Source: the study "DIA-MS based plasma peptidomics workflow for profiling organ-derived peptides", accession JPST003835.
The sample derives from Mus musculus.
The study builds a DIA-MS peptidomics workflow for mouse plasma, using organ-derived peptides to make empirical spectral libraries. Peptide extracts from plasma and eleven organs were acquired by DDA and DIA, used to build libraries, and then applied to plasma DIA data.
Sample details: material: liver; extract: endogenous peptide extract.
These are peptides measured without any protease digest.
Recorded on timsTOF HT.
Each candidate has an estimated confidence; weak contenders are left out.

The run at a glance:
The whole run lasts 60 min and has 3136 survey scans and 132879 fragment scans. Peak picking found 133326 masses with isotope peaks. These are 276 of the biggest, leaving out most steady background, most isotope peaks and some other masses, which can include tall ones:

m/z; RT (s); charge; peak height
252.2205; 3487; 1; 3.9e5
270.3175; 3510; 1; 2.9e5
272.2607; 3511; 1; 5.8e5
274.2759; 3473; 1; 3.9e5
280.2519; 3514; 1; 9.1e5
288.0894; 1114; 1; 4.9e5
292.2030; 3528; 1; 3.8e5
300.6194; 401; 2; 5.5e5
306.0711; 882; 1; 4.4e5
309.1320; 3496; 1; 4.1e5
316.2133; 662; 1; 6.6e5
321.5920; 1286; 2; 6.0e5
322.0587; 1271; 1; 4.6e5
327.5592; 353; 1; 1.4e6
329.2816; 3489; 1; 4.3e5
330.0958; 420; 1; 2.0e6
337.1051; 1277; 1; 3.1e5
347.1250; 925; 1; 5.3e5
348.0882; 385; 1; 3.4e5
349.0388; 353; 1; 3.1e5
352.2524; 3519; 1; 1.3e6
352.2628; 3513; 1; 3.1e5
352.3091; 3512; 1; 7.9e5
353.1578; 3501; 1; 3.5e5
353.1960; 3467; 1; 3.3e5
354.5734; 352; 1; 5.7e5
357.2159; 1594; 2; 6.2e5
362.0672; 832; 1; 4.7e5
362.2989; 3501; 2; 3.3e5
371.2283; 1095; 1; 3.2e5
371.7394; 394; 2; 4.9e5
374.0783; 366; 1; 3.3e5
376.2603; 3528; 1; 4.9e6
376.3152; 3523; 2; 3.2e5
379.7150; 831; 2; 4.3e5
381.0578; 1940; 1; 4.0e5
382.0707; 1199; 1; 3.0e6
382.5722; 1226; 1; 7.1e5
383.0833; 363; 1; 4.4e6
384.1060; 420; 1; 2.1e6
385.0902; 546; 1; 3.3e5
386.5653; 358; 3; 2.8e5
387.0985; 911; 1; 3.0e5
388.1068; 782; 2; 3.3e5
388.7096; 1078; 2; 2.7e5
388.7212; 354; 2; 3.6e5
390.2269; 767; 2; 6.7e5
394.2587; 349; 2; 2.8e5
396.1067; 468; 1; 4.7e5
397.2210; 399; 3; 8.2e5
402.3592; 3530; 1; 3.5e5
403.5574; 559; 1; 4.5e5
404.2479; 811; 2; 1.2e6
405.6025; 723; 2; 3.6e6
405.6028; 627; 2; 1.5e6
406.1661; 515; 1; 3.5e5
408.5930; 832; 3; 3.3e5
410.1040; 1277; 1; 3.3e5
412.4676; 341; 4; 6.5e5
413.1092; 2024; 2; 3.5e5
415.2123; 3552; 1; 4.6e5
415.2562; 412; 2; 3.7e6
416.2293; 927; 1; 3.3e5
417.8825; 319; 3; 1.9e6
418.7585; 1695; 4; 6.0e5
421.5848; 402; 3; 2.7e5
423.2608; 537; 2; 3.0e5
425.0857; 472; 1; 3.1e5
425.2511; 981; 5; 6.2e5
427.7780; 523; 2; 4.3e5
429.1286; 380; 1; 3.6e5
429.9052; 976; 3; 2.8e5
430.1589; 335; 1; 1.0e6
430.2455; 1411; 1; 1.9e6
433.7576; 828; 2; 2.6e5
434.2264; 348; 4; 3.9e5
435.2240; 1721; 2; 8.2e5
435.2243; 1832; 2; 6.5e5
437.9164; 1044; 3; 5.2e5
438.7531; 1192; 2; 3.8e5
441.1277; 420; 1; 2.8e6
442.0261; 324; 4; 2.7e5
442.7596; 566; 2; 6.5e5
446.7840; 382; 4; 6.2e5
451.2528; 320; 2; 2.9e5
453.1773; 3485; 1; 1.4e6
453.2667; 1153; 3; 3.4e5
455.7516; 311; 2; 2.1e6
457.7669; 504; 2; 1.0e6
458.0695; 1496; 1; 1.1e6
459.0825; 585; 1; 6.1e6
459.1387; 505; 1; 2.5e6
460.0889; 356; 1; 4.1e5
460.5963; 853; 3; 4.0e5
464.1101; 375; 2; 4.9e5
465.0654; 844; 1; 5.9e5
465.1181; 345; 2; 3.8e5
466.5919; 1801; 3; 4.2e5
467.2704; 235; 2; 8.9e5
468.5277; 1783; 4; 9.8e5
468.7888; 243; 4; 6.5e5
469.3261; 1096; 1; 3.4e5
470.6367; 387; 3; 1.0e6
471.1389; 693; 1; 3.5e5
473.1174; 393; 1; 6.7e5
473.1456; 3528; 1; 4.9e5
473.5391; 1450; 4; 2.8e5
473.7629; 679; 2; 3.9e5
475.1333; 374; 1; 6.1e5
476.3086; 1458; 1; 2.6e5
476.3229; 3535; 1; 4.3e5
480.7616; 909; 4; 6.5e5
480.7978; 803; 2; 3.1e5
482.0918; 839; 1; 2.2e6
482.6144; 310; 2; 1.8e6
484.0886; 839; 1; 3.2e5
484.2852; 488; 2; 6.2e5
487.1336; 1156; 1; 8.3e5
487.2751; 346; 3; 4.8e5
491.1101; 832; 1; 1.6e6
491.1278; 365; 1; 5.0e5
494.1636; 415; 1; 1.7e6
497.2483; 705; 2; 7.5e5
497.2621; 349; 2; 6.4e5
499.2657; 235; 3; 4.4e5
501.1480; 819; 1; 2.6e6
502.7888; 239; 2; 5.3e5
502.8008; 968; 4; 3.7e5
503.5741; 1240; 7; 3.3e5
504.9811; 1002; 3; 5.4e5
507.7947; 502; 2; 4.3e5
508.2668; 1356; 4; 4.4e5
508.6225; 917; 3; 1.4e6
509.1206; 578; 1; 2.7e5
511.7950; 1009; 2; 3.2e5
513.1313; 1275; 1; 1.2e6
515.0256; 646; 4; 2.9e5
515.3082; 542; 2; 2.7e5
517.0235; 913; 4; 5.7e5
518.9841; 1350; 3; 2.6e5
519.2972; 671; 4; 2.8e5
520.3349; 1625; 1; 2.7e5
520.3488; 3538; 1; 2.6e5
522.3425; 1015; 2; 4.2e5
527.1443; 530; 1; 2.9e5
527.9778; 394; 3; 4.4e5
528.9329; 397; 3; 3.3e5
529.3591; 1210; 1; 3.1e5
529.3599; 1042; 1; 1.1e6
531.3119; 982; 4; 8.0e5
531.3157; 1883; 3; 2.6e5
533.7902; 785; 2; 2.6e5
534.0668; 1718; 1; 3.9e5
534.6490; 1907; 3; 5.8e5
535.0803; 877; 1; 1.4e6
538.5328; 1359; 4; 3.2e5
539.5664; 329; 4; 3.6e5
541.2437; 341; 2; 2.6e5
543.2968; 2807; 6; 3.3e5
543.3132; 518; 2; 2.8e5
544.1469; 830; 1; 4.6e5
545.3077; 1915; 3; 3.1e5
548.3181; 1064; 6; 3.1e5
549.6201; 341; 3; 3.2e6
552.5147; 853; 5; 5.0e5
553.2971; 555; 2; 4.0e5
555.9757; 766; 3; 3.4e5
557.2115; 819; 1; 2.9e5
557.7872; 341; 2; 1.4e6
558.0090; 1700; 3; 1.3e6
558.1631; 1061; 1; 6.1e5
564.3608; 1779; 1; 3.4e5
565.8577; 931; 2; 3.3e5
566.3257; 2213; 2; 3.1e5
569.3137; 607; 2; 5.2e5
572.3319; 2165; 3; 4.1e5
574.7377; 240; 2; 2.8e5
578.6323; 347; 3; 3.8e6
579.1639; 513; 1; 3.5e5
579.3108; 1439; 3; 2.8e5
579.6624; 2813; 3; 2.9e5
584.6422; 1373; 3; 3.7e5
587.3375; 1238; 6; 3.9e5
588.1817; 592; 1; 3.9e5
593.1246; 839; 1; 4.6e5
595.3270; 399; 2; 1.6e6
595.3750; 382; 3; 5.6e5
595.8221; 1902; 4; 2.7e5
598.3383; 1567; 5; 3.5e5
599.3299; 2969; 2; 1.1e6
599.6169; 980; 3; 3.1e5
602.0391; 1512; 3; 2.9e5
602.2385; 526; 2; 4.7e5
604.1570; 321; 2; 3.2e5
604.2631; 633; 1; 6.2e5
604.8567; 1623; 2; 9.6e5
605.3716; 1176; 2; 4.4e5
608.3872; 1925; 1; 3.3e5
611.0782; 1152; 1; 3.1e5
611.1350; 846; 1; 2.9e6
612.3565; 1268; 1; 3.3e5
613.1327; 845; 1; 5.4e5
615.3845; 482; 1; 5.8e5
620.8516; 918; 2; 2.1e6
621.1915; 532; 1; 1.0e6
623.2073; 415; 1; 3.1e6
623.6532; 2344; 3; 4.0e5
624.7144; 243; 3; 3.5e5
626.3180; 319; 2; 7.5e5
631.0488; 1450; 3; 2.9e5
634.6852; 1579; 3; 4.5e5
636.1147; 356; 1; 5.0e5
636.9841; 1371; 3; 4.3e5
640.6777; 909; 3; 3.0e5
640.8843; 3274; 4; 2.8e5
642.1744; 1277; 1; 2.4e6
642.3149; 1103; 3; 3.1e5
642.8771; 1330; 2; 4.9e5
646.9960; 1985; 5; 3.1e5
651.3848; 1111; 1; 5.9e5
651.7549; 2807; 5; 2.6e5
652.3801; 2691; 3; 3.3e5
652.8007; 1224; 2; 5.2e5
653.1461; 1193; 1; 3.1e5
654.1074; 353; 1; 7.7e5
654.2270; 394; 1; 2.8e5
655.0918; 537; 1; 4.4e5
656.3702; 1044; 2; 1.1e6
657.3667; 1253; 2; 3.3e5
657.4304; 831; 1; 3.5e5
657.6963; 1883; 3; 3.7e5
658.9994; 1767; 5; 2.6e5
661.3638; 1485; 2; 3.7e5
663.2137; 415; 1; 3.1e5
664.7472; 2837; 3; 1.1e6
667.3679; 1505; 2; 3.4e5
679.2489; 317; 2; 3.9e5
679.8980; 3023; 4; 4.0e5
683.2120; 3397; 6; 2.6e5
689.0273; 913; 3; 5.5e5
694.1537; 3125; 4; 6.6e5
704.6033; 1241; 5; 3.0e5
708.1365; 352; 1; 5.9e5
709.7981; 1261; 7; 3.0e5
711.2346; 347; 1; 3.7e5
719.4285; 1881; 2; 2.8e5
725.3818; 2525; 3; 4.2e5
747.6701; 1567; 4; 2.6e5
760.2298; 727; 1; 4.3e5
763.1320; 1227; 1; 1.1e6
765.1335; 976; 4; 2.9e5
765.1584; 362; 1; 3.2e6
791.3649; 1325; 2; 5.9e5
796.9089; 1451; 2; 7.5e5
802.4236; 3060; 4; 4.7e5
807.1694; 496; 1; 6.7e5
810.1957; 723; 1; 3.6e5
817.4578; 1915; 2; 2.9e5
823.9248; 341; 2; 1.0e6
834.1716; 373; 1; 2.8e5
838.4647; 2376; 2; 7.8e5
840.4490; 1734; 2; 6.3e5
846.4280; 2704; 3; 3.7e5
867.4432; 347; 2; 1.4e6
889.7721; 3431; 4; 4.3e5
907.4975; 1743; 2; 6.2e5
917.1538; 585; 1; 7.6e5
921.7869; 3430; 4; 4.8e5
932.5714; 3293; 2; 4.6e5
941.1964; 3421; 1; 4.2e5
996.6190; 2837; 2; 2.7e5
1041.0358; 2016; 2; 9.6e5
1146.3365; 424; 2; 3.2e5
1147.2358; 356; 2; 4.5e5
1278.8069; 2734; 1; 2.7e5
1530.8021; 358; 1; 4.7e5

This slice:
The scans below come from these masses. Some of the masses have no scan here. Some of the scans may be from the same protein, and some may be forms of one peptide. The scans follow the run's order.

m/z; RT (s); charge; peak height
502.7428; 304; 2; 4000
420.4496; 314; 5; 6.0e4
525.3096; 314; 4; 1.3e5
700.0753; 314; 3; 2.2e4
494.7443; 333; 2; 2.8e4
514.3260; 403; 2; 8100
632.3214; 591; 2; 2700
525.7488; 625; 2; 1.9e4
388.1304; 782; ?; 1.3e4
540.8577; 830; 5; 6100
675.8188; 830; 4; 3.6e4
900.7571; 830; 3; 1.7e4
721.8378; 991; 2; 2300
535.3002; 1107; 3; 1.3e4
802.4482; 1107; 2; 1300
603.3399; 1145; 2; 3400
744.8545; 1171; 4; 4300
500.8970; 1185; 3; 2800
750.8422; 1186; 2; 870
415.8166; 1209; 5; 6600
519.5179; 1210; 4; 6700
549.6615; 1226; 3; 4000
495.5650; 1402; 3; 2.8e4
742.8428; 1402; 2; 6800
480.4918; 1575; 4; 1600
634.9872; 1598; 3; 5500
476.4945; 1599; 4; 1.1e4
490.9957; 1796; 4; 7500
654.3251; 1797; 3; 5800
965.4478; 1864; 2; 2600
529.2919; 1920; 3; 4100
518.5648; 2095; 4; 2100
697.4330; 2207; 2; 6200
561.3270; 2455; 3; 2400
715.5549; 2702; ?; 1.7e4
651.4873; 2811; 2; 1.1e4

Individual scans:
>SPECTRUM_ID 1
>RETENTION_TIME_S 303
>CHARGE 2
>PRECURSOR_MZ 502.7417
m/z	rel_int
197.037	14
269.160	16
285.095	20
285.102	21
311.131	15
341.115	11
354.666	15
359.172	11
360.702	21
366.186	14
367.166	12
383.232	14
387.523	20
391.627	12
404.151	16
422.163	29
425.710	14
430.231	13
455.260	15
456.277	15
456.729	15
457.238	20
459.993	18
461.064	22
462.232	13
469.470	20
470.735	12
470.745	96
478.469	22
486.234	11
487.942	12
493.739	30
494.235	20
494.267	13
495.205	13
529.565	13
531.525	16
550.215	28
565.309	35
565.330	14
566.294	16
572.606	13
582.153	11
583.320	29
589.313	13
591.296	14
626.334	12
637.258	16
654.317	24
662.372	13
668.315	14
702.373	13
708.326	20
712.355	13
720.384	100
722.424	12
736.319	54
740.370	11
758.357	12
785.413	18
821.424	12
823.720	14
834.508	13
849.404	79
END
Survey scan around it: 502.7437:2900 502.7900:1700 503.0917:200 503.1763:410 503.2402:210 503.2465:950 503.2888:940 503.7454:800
Candidates:
- M(+15.99)HHQSVLH, 0.98
Annotated peaks:
y2: 269.160
b2: 285.102
b3-H2O: 404.151
b3: 422.163
y4: 455.260
parent-CH4SO 2+: 470.745
parent-H2O 2+: 493.739
parent-NH3 2+: 494.235
b4: 550.215
y5-H2O: 565.309
y5-NH3: 566.294
y5: 583.320
b5: 637.258
y6-H2O: 702.373
a6: 708.326
y6: 720.384
b6: 736.319
b7: 849.404

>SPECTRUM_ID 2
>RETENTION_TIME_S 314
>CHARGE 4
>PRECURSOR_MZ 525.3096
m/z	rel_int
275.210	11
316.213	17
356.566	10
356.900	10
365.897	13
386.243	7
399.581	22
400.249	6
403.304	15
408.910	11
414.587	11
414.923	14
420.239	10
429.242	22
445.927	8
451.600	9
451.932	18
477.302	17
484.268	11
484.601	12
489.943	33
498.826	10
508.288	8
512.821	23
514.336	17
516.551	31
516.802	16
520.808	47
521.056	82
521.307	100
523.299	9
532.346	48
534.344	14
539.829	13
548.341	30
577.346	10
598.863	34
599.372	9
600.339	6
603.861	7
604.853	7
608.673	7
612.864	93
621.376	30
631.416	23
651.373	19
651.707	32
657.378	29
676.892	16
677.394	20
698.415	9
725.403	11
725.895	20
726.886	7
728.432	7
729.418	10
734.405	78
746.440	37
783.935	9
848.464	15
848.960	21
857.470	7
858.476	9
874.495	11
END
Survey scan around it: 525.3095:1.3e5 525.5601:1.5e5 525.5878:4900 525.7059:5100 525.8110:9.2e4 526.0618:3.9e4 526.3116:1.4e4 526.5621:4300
Candidates:
- IRAKRAKEAAEQDVEKKK, 0.99
Annotated peaks:
y2: 275.210
y5 2+: 316.213
b10 3+: 365.897
int EKK: 386.243
y3: 403.304
b11 3+: 408.910
y7-NH3 2+: 429.242
b12 3+: 451.600
b8 2+: 477.302
b13 3+: 489.943
b9 2+: 512.821
y4-H2O: 514.336
parent-H2O 4+: 520.808
parent-NH3 4+: 521.056
parent-NH3 4+ isotope: 521.307
y4: 532.346
b10-NH3 2+: 539.829
b10 2+: 548.341
b11-H2O 2+: 603.861
b16 3+: 608.673
b11 2+: 612.864
y5: 631.416
b17 3+: 651.373
b17 3+ isotope: 651.707
b12 2+: 676.892
b12 2+ isotope: 677.394
b13-H2O 2+: 725.403
b13-NH3 2+: 725.895
y6-H2O: 728.432
y6-NH3: 729.418
b13 2+: 734.405
y6: 746.440
b14 2+: 783.935
b15 2+: 848.464
b15 2+ isotope: 848.960
y7-NH3: 857.470
y7: 874.495

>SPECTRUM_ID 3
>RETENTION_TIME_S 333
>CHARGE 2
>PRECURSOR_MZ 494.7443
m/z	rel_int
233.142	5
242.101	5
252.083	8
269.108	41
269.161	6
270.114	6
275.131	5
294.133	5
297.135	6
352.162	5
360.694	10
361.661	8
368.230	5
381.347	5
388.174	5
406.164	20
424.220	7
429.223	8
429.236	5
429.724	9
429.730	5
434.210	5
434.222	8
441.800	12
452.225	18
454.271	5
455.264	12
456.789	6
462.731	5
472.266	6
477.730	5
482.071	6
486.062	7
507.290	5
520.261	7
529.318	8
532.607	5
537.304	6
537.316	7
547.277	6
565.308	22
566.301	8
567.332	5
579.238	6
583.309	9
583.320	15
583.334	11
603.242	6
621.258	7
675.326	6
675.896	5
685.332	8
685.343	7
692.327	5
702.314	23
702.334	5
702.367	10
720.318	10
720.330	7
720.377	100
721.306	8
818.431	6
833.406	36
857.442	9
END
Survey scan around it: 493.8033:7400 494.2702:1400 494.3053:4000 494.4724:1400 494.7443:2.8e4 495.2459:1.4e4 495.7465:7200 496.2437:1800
Compared with scan 1, this peptide measures about 15.99 Da lighter. Recurring here: that scan's y2, y4, y5 and y6. Shifted by that mass: scan 1's b2 to 269.108, b3 to 406.164, b5 to 621.258, b6 to 720.330, b7 to 833.406.
Candidates:
- MHHQSVLH, 0.99
Annotated peaks:
b2: 269.108
y2: 269.161
y6 2+: 360.694
y3: 368.230
b3: 406.164
y7 2+: 429.223
int HQSV: 452.225
y4: 455.264
y5-H2O: 565.308
y5-NH3: 566.301
y5: 583.320
b5-H2O: 603.242
b5: 621.258
a6: 692.327
b6-H2O: 702.314
y6-H2O: 702.367
b6: 720.330
y6: 720.377
b7: 833.406
y7: 857.442

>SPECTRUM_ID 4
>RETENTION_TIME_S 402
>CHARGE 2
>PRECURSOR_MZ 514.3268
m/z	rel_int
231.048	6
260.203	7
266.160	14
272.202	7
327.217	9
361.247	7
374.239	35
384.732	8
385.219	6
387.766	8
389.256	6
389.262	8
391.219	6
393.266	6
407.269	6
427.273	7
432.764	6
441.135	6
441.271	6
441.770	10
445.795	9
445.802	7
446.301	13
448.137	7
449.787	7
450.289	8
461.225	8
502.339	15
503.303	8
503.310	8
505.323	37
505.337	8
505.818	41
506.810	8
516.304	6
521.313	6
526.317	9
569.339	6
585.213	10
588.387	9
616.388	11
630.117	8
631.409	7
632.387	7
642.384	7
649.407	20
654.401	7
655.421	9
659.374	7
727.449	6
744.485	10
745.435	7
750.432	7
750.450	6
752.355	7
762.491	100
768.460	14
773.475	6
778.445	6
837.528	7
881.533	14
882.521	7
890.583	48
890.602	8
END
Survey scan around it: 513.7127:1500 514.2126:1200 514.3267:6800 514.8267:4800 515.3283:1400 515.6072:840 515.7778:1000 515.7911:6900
Candidates:
- HKLFKNLK, 0.99
Annotated peaks:
b2: 266.160
y3: 374.239
b6 2+: 384.732
int KLF: 389.256
b7-NH3 2+: 432.764
b7 2+: 441.271
y7 2+: 445.795
y4: 502.339
parent-H2O 2+: 505.323
parent-NH3 2+: 505.818
b4: 526.317
y5-NH3: 632.387
y5: 649.407
b5: 654.401
b6-H2O: 750.432
y6: 762.491
b6: 768.460
b7: 881.533
y7: 890.583

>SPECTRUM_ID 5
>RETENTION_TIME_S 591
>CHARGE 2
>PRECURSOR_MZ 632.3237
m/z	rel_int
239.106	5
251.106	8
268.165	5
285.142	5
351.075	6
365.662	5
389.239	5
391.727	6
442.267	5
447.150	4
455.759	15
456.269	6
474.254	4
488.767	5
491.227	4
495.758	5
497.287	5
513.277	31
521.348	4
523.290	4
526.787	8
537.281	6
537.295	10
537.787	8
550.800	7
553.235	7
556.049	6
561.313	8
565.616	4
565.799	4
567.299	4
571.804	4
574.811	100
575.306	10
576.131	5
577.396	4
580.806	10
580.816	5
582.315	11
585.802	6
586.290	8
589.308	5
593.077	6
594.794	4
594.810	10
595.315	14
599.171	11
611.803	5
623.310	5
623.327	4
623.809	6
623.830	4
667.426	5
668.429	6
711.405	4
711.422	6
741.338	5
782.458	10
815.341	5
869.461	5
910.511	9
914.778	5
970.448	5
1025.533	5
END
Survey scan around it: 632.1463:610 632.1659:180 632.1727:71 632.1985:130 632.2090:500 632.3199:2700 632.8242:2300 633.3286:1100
Candidates:
- DPKRTIAQDYG, 0.99
Annotated peaks:
y2: 239.106
b7 2+: 391.727
b8 2+: 455.759
b4: 497.287
b9 2+: 513.277
y5: 553.235
y10-H2O 2+: 565.799
y10 2+: 574.811
b10-H2O 2+: 585.802
b10-NH3 2+: 586.290
b10 2+: 594.810
b10 2+ isotope: 595.315
parent-H2O 2+: 623.310
parent-NH3 2+: 623.809
int PKRTIA: 667.426
b6: 711.422
b7: 782.458
b8: 910.511
b9: 1025.533

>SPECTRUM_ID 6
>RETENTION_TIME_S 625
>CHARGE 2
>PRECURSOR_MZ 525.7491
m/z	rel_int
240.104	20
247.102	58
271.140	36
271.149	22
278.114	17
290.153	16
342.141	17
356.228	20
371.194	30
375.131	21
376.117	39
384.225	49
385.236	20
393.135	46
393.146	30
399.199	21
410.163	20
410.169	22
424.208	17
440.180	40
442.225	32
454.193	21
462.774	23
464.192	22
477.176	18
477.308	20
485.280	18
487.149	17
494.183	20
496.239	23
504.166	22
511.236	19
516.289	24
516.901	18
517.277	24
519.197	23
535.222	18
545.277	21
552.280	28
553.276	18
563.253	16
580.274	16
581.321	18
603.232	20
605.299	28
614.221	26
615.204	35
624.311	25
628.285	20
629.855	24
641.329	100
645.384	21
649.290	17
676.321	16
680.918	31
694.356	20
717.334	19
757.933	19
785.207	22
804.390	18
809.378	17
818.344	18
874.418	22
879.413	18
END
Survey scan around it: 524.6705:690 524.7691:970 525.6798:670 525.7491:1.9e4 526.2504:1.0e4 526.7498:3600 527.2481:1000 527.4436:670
Candidates:
- AQALQEYNN, 0.95
Annotated peaks:
y2: 247.102
b3: 271.140
a4: 356.228
int LQE: 371.194
b4: 384.225
y3-NH3: 393.135
y3: 410.169
b6-NH3: 624.311
b6: 641.329
b7: 804.390

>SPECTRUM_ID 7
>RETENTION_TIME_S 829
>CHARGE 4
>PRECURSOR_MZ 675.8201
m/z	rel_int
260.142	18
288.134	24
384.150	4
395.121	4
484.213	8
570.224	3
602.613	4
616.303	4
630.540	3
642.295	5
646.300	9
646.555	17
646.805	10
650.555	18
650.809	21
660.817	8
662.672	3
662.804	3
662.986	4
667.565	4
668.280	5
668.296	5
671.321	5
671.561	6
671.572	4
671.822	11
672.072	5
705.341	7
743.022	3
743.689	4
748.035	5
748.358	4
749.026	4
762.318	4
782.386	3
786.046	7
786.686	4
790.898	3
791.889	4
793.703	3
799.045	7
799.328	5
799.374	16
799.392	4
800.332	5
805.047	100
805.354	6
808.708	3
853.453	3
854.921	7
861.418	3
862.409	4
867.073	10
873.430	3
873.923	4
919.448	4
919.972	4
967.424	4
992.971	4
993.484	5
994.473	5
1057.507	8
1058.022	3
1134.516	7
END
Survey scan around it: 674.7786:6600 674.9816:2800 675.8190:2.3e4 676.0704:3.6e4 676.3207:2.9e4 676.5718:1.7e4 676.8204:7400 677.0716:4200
Candidates:
- TWGNQEFEQSKRKNPAMYENDK, 0.99
Annotated peaks:
a2: 260.142
b2: 288.134
y8 2+: 484.213
b5-NH3: 570.224
y21 4+: 650.555
y21 4+ isotope: 650.809
y5: 668.296
parent-H2O 4+: 671.321
parent-NH3 4+: 671.561
parent-H2O 4+ isotope: 671.572
parent-H2O 4+ 2nd isotope: 671.822
parent-H2O 4+ 3rd isotope: 672.072
y17 3+: 705.341
y18 3+: 748.035
y13-NH3 2+: 782.386
y19 3+: 786.046
y13 2+: 790.898
y6: 799.328
y6 isotope: 800.332
y20 3+: 805.047
y14 2+: 854.921
y21 3+: 867.073
y15 2+: 919.448
y8: 967.424
y16 2+: 992.971
y17 2+: 1057.507

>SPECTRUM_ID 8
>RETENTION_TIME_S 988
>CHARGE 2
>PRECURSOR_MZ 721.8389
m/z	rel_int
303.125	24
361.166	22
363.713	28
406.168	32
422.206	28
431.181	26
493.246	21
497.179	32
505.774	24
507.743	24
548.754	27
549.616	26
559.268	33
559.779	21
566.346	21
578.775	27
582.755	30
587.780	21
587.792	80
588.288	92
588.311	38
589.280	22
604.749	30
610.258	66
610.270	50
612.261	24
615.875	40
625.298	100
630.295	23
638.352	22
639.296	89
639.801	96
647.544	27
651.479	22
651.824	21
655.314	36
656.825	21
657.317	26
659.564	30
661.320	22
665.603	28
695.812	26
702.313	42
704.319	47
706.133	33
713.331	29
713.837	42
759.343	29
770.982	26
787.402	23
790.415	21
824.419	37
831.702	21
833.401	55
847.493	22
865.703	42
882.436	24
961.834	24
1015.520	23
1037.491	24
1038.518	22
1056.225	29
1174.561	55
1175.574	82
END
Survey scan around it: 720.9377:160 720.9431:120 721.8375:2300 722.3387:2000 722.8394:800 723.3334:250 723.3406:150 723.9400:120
Compared with scan 3, the neutral mass is about 454.19 Da heavier. The peaks in common include that scan's b3 and b7. Moved by the same mass, divided by the ion's charge: that scan's y5 to 1037.491 (y9 here), y6 to 1174.561 (y10 here), y6 2+ to 587.780 (y10 2+ here).
Candidates:
- MHHQSVLHSGYF, 0.90
Annotated peaks:
b3: 406.168
b10-H2O 2+: 548.754
y10-H2O 2+: 578.775
y10 2+: 587.780
y5: 610.258
b11-H2O 2+: 630.295
b11 2+: 639.296
b11 2+ isotope: 639.801
b6-H2O: 702.313
parent-NH3 2+: 713.331
parent-NH3 2+ isotope: 713.837
b7: 833.401
y9: 1037.491
y10: 1174.561

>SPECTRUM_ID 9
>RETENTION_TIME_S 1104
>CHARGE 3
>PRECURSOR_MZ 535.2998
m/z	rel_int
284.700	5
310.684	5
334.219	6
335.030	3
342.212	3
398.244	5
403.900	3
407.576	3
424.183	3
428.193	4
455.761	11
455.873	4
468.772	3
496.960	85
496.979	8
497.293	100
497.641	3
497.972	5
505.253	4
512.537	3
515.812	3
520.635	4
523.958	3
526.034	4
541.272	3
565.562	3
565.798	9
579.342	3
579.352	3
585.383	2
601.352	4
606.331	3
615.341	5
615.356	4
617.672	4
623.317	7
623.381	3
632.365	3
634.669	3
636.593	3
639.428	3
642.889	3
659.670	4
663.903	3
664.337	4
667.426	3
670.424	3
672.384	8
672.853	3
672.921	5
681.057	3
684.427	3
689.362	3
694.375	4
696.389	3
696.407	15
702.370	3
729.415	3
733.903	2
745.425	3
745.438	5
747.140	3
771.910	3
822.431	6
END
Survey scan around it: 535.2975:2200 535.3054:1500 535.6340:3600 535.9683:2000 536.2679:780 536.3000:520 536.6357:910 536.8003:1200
Candidates:
- DPKRTIAQDYGVLK, 0.99
Annotated peaks:
b8 2+: 455.761
y13 3+: 496.960
y13 3+ isotope: 497.293
y5: 579.352
b11 2+: 623.317
y11 2+: 632.365
b12-NH3 2+: 664.337
int PKRTIA: 667.426
b12 2+: 672.853
y6: 694.375
y12 2+: 696.407
y7: 822.431

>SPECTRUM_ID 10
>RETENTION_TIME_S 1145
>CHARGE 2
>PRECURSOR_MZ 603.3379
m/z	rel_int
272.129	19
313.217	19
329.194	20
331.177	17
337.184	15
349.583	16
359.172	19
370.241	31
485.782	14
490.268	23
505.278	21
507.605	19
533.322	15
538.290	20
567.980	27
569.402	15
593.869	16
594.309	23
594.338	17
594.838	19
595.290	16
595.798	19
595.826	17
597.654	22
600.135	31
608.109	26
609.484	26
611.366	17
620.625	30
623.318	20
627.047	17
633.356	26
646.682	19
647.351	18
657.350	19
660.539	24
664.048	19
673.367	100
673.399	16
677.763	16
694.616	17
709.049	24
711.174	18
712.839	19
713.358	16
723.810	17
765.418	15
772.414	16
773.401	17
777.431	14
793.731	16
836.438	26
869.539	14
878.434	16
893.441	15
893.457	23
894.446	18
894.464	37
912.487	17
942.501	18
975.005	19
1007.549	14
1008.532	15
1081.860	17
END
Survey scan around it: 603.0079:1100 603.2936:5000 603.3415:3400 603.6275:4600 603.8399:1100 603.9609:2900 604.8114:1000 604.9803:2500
Candidates:
- AKIGYPAPNFK, 0.99
Annotated peaks:
y6 2+: 337.184
b4: 370.241
y4: 505.278
parent-H2O 2+: 594.338
parent-H2O 2+ isotope: 594.838
y6: 673.367
y7: 836.438
y8: 893.457
b9: 912.487

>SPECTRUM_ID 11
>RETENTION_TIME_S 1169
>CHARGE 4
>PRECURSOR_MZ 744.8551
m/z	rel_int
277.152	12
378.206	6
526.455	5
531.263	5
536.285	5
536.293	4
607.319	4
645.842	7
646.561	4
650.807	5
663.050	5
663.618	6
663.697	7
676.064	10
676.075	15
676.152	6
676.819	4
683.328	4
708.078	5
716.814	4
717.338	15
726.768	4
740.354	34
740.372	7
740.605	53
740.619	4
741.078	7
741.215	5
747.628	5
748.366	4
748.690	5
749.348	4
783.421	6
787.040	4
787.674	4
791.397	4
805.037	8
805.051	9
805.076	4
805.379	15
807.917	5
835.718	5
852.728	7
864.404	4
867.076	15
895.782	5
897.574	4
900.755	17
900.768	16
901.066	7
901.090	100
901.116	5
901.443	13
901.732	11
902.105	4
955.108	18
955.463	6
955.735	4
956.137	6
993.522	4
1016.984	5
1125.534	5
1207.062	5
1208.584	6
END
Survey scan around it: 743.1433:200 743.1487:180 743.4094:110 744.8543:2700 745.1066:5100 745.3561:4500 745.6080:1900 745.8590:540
Candidates:
- IYTWGNQEFEQSKRKNPAMYENDK, 0.60
Annotated peaks:
b2: 277.152
b3: 378.206
y11 2+: 683.328
b6-H2O: 717.338
parent-H2O 4+: 740.354
parent-NH3 4+: 740.605
y20 3+: 805.051
y20 3+ isotope: 805.379
y21 3+: 867.076
y22 3+: 900.755
y23 3+: 955.108
y20 2+: 1207.062

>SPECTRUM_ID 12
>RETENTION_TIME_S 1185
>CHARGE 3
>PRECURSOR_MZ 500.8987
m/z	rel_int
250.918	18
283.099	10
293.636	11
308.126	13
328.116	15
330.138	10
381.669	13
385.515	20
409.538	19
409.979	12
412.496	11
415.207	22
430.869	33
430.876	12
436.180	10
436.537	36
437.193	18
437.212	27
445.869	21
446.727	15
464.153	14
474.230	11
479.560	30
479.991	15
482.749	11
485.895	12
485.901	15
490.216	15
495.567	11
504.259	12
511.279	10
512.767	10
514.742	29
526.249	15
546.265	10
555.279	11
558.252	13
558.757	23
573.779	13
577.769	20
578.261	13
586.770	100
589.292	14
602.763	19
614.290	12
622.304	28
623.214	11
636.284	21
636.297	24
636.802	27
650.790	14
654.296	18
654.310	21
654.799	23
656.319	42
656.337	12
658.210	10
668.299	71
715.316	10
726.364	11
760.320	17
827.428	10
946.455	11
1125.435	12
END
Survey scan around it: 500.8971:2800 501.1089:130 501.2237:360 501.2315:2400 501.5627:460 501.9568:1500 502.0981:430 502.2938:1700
Candidates:
- (+42.01)-M(+15.99)HHQSVLHSGYF, 0.90
Annotated peaks:
int SGY: 308.126
a3: 436.180
b7-H2O 2+: 437.212
parent-CH4SO 3+: 479.560
int HHQS: 490.216
b8 2+: 514.742
b9 2+: 558.252
b10-H2O 2+: 577.769
b10-NH3 2+: 578.261
b10 2+: 586.770
y11 2+: 656.319
b11 2+: 668.299
b6-H2O: 760.320

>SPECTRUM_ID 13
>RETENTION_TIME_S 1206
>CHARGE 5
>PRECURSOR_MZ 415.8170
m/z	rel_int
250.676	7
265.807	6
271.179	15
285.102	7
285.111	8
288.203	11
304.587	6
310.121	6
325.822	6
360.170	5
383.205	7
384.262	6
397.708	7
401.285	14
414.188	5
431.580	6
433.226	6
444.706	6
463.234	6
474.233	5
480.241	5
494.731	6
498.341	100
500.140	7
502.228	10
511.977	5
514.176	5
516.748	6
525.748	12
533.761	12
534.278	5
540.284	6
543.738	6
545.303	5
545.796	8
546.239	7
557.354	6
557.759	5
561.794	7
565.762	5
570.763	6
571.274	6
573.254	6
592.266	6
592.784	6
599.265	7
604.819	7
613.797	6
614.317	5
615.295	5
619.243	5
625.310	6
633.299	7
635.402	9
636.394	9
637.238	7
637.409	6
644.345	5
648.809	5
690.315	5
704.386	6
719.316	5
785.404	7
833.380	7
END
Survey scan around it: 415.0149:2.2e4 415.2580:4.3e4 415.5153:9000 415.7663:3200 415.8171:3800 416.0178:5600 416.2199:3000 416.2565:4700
Candidates:
- M(+15.99)HHQSVLHSGYFHPLLR, 0.90
Annotated peaks:
y2-NH3: 271.179
b2: 285.102
y2: 288.203
b5-H2O 2+: 310.121
y3-NH3: 384.262
y3: 401.285
y4: 498.341
y9 2+: 545.303
b10 2+: 565.762
b5-CH4SO: 573.254
y10-H2O 2+: 604.819
b5-H2O: 619.243
y5: 635.402
b7-CH4SO: 785.404

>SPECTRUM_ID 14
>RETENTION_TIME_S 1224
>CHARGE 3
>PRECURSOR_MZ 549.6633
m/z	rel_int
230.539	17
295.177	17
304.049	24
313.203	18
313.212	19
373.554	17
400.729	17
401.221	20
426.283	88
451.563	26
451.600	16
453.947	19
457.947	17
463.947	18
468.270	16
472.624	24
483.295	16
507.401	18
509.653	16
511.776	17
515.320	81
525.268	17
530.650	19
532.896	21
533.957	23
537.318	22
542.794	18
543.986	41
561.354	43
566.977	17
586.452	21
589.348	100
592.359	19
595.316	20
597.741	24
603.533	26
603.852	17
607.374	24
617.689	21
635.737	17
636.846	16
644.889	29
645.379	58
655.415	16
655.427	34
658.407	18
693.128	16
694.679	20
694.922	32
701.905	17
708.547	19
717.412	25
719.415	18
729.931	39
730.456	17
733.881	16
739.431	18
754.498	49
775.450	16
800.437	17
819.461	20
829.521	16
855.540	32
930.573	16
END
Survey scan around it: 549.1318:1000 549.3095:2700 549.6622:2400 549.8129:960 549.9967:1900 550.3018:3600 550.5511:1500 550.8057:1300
Candidates:
- RGVLYQTVSRKVALG, 0.99
Annotated peaks:
b5 2+: 295.177
b3: 313.203
b7-H2O 2+: 400.729
b7-NH3 2+: 401.221
b4: 426.283
parent-NH3 3+: 543.986
a5: 561.354
b5: 589.348
b6: 717.412
b13 2+: 729.931
y7: 730.456
b7-H2O: 800.437
y8: 829.521
y9: 930.573

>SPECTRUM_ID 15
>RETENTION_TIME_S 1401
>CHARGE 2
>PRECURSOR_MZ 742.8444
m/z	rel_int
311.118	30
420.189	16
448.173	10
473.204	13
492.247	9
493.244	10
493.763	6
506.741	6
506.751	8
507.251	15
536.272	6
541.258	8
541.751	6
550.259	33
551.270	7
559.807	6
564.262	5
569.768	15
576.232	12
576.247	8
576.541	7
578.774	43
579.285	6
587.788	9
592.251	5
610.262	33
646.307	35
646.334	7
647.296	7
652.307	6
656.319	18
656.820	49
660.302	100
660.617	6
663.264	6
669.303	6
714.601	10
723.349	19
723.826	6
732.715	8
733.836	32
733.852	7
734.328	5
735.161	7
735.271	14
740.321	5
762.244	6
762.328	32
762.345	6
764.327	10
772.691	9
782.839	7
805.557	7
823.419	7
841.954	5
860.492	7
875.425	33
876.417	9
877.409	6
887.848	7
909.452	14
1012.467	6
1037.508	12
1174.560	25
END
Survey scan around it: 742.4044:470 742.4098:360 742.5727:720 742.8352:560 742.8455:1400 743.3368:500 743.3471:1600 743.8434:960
Relative to scan 12, the neutral mass is about 16.00 Da lighter. The peaks in common include scan 12's y11 2+. Shifted by that mass, divided by the ion's charge: that scan's b8 2+ to 506.741, b9 2+ to 550.259, b10 2+ to 578.774, b11 2+ to 660.302.
Candidates:
- (+42.01)-MHHQSVLHSGYF, 0.99
Annotated peaks:
b2: 311.118
a3: 420.189
b3: 448.173
y4: 473.204
b8 2+: 506.741
b9-H2O 2+: 541.258
b9-NH3 2+: 541.751
b9 2+: 550.259
b10-H2O 2+: 569.768
b4: 576.232
b10 2+: 578.774
y10 2+: 587.788
y5-H2O: 592.251
y5: 610.262
y11 2+: 656.319
b11 2+: 660.302
b5: 663.264
y6: 723.349
parent-H2O 2+: 733.836
parent-NH3 2+: 734.328
b6: 762.328
b7: 875.425
y8: 909.452
b8: 1012.467
y9: 1037.508
y10: 1174.560

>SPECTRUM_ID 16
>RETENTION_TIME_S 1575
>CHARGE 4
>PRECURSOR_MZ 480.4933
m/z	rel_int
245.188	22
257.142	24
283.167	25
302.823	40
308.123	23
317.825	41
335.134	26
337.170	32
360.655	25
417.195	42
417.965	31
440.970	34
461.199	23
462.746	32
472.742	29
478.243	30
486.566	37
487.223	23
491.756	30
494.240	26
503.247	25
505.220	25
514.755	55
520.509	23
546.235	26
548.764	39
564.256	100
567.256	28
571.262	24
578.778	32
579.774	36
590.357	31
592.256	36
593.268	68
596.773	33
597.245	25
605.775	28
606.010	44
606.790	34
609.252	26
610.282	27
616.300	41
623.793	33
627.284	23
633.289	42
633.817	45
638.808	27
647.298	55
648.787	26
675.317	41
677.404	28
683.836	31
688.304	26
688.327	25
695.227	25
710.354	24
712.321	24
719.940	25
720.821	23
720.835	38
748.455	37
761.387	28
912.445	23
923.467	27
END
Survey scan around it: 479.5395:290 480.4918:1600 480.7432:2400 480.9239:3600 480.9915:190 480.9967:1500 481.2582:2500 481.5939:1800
Candidates:
- M(+15.99)HHQSVLHSGYFHPLL, 0.40
Annotated peaks:
y2: 245.188
b11 2+: 647.298
b12-NH3 2+: 712.321
b12 2+: 720.821

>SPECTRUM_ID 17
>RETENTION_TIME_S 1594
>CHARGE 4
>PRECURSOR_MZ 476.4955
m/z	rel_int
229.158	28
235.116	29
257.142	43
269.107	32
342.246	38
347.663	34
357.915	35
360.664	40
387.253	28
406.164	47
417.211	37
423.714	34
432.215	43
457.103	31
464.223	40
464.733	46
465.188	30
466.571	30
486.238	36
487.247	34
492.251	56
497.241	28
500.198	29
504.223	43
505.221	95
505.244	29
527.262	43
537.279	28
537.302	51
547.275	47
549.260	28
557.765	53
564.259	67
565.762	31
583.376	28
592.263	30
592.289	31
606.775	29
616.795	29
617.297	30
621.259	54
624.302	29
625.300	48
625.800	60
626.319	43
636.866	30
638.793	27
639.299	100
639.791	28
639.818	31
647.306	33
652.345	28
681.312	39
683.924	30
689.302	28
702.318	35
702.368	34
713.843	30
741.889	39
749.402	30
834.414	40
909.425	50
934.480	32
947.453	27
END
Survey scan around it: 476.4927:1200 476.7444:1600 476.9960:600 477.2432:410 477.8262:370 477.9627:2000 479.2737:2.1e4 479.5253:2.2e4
Relative to scan 3, the neutral mass is about 914.48 Da heavier. Shared peaks include scan 3's b2, b3 and b5.
Candidates:
- MHHQSVLHSGYFHPLL, 0.90
Annotated peaks:
b2: 269.107
b6 2+: 360.664
b3: 406.164
b7 2+: 417.211
b10-NH3 2+: 549.260
b10 2+: 557.765
b5: 621.259
b11 2+: 639.299
b6-H2O: 702.318
y13 2+: 749.402

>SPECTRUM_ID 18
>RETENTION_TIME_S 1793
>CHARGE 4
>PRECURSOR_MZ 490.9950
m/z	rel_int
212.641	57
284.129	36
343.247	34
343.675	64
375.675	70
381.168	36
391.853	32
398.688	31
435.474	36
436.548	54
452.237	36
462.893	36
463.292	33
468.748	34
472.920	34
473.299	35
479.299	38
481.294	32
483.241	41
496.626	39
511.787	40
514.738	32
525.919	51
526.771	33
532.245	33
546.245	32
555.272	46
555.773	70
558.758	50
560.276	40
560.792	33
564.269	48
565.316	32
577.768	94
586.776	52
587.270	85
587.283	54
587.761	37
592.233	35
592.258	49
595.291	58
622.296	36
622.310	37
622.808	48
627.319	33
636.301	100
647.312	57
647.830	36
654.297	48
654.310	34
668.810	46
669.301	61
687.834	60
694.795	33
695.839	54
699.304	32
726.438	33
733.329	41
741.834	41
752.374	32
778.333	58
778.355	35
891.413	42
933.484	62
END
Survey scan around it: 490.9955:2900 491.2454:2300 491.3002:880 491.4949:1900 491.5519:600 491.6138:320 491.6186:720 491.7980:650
Candidates:
- (+42.01)-M(+15.99)HHQSVLHSGYFHPLL, 0.90
Annotated peaks:
y4: 479.299
b8 2+: 514.738
y9-H2O 2+: 526.771
b10-H2O 2+: 577.768
b10 2+: 586.776
b10 2+ isotope: 587.283
b4: 592.233
b12-NH3 2+: 733.329
b12 2+: 741.834
b6: 778.333
b7: 891.413
y8: 933.484

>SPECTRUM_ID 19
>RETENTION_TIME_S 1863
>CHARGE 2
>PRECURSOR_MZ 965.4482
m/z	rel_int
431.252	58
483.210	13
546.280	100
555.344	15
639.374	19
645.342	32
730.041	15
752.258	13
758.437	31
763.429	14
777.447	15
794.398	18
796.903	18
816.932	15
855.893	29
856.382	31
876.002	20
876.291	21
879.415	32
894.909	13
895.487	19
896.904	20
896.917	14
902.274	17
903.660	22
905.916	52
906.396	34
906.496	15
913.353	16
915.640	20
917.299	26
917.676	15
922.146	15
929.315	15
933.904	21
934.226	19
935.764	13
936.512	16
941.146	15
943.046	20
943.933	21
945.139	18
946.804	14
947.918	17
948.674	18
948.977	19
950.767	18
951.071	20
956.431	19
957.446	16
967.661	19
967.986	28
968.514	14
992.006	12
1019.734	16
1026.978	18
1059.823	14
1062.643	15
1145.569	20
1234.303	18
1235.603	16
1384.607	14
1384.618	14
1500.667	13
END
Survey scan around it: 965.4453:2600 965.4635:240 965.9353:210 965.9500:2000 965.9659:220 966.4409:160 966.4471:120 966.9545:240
Candidates:
- GDPKEEEEEELVDPLTT, 0.90
Annotated peaks:
y4: 431.252
y5: 546.280
y6: 645.342
y7: 758.437
y15 2+: 879.415
b16-H2O 2+: 896.904
b16 2+: 905.916
parent-H2O 2+: 956.431
y10: 1145.569
b12: 1384.607

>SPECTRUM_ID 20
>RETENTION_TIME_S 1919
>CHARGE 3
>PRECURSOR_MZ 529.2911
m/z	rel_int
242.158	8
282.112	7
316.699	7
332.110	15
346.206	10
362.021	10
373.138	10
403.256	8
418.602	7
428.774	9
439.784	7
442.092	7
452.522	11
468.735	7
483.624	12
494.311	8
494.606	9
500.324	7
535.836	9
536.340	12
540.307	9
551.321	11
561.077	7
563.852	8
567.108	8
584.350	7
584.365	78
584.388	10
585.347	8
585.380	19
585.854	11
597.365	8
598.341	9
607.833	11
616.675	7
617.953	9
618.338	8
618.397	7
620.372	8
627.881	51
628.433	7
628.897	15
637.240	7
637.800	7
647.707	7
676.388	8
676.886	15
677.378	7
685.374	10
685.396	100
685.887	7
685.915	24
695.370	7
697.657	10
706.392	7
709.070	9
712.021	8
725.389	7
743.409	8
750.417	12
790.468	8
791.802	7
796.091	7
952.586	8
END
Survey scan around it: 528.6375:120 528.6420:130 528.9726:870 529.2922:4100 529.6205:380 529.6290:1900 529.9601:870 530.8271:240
Candidates:
- SEDSPTIEAVRLLR, 0.90
Annotated peaks:
b3: 332.110
y7 2+: 428.774
y9 2+: 535.836
y9 2+ isotope: 536.340
y10 2+: 584.365
y11 2+: 627.881
y12-H2O 2+: 676.388
y12-NH3 2+: 676.886
y12 2+: 685.396

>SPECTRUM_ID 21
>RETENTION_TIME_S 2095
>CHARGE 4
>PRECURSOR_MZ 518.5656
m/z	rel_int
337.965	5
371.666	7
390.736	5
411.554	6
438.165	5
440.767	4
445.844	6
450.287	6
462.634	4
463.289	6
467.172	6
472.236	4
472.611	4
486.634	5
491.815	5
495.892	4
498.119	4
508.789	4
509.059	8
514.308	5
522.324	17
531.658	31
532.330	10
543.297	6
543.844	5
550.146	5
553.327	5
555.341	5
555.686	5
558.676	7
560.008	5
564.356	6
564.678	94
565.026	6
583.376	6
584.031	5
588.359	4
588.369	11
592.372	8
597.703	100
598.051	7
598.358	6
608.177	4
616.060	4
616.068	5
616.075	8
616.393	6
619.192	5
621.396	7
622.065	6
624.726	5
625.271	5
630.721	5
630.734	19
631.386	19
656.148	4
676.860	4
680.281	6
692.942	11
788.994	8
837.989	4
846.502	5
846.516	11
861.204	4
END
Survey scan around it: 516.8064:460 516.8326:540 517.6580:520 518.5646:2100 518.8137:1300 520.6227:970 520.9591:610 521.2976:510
Candidates:
- RTRERILRVAPPFVVVY, 0.95
Annotated peaks:
b11 3+: 450.287
b7 2+: 463.289
parent-NH3 4+: 514.308
b13 3+: 531.658
b8-H2O 2+: 532.330
b4: 543.297
y14 3+: 553.327
int RERI: 555.341
b14 3+: 564.678
b15 3+: 597.703
b16 3+: 630.721
b14-NH3 2+: 837.989
b14 2+: 846.516

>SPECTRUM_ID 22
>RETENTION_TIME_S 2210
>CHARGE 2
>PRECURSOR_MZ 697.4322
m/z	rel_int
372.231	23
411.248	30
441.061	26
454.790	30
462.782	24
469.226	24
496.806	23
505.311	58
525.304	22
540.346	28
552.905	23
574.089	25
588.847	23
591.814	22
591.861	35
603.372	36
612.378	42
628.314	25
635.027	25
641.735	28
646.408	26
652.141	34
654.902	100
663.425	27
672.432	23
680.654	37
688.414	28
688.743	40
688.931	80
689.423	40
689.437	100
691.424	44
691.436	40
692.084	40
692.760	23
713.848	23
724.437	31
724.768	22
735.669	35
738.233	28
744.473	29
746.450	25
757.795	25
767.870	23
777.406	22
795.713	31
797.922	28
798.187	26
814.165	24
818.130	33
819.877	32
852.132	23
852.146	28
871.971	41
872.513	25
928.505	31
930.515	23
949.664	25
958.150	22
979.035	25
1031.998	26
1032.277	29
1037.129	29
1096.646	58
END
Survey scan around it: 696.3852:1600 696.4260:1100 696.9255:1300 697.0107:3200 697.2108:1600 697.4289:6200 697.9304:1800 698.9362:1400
Candidates: no confident match

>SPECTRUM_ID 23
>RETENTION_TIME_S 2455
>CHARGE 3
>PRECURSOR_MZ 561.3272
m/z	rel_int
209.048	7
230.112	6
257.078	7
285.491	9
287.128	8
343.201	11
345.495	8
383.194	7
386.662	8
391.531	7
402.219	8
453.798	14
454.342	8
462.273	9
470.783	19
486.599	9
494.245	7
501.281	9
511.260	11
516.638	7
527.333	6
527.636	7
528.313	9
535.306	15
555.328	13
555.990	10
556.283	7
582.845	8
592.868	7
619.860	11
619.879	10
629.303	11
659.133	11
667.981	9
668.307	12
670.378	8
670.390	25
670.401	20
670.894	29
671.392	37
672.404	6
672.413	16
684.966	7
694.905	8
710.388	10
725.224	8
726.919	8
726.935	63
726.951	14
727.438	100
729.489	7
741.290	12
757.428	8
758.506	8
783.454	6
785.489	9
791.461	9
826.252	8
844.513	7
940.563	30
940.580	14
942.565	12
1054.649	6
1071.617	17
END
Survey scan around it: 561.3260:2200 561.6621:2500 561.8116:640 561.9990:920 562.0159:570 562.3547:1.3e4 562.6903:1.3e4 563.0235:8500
Candidates:
- TQLTGQLPFSKVLLH, 0.90
Annotated peaks:
b2: 230.112
b3: 343.201
int KVLL: 454.342
y8-NH3 2+: 462.273
y8 2+: 470.783
y9 2+: 527.333
parent-H2O 3+: 555.328
y10-NH3 2+: 582.845
y11 2+: 619.860
y12 2+: 670.390
y12 2+ isotope: 670.894
y12 2+ 2nd isotope: 671.392
int PFSKVL: 672.404
y13 2+: 726.935
y13 2+ isotope: 727.438
y8: 940.563

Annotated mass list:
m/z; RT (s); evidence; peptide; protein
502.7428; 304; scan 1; M(+15.99)HHQSVLH; Alad
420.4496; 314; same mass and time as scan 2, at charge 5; IRAKRAKEAAEQDVEKKK; Rpl13
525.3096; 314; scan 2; IRAKRAKEAAEQDVEKKK; Rpl13
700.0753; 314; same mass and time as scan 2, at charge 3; IRAKRAKEAAEQDVEKKK; Rpl13
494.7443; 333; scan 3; MHHQSVLH; Alad
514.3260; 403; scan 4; HKLFKNLK; Uqcrh
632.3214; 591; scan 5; DPKRTIAQDYG; Prdx1
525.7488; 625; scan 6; AQALQEYNN; Eif3h
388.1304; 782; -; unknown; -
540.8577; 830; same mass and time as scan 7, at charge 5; TWGNQEFEQSKRKNPAMYENDK; Uqcrq
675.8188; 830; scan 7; TWGNQEFEQSKRKNPAMYENDK; Uqcrq
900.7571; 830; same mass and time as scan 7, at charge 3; TWGNQEFEQSKRKNPAMYENDK; Uqcrq
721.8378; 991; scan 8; MHHQSVLHSGYF; Alad
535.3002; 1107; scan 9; DPKRTIAQDYGVLK; Prdx1
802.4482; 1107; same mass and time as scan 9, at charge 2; DPKRTIAQDYGVLK; Prdx1
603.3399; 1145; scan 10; AKIGYPAPNFK; Prdx1
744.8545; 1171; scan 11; IYTWGNQEFEQSKRKNPAMYENDK (uncertain); Uqcrq, if the peptide is right
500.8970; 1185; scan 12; (+42.01)-M(+15.99)HHQSVLHSGYF; Alad
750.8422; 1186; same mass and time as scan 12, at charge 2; (+42.01)-M(+15.99)HHQSVLHSGYF; Alad
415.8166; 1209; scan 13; M(+15.99)HHQSVLHSGYFHPLLR; Alad
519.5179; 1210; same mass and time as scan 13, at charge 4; M(+15.99)HHQSVLHSGYFHPLLR; Alad
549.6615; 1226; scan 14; RGVLYQTVSRKVALG; Col6a1
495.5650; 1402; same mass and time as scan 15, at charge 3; (+42.01)-MHHQSVLHSGYF; Alad
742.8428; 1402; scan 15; (+42.01)-MHHQSVLHSGYF; Alad
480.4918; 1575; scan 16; M(+15.99)HHQSVLHSGYFHPLL (only a guess); Alad, if the peptide is right
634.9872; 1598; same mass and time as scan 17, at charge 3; MHHQSVLHSGYFHPLL; Alad
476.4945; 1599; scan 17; MHHQSVLHSGYFHPLL; Alad
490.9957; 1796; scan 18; (+42.01)-M(+15.99)HHQSVLHSGYFHPLL; Alad
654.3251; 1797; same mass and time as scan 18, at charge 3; (+42.01)-M(+15.99)HHQSVLHSGYFHPLL; Alad
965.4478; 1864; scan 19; GDPKEEEEEELVDPLTT; Uqcrh
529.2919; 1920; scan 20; SEDSPTIEAVRLLR; Alad
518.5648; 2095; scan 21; RTRERILRVAPPFVVVY; Uqcrq
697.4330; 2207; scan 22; unknown; -
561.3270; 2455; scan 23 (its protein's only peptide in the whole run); TQLTGQLPFSKVLLH; Vars2 (rests on one peptide)
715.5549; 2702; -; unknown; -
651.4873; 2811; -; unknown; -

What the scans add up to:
- Scans 1, 3, 8, 12, 13, 15, 17, 18 and 20: 5 peptides of Delta-aminolevulinic acid dehydratase (Alad, P10518). These scans cover residues 1-17 and 96-109 of its 330 residues. Scan 16 may belong here too.
- Scans 4 and 19: 2 peptides of Cytochrome b-c1 complex subunit 6, mitochondrial (Uqcrh, P99028). These scans cover residues 14-30 and 82-89 of its 89 residues.
- Scans 5, 9 and 10: 3 peptides of Peroxiredoxin-1 (Prdx1, P35700). These scans cover residues 6-16 and 107-120 of its 199 residues.
- Scans 7 and 21: 2 peptides of Cytochrome b-c1 complex subunit 8 (Uqcrq, Q9CQ69). These scans cover residues 41-57 and 61-82 of its 82 residues. Scan 11 may belong here too.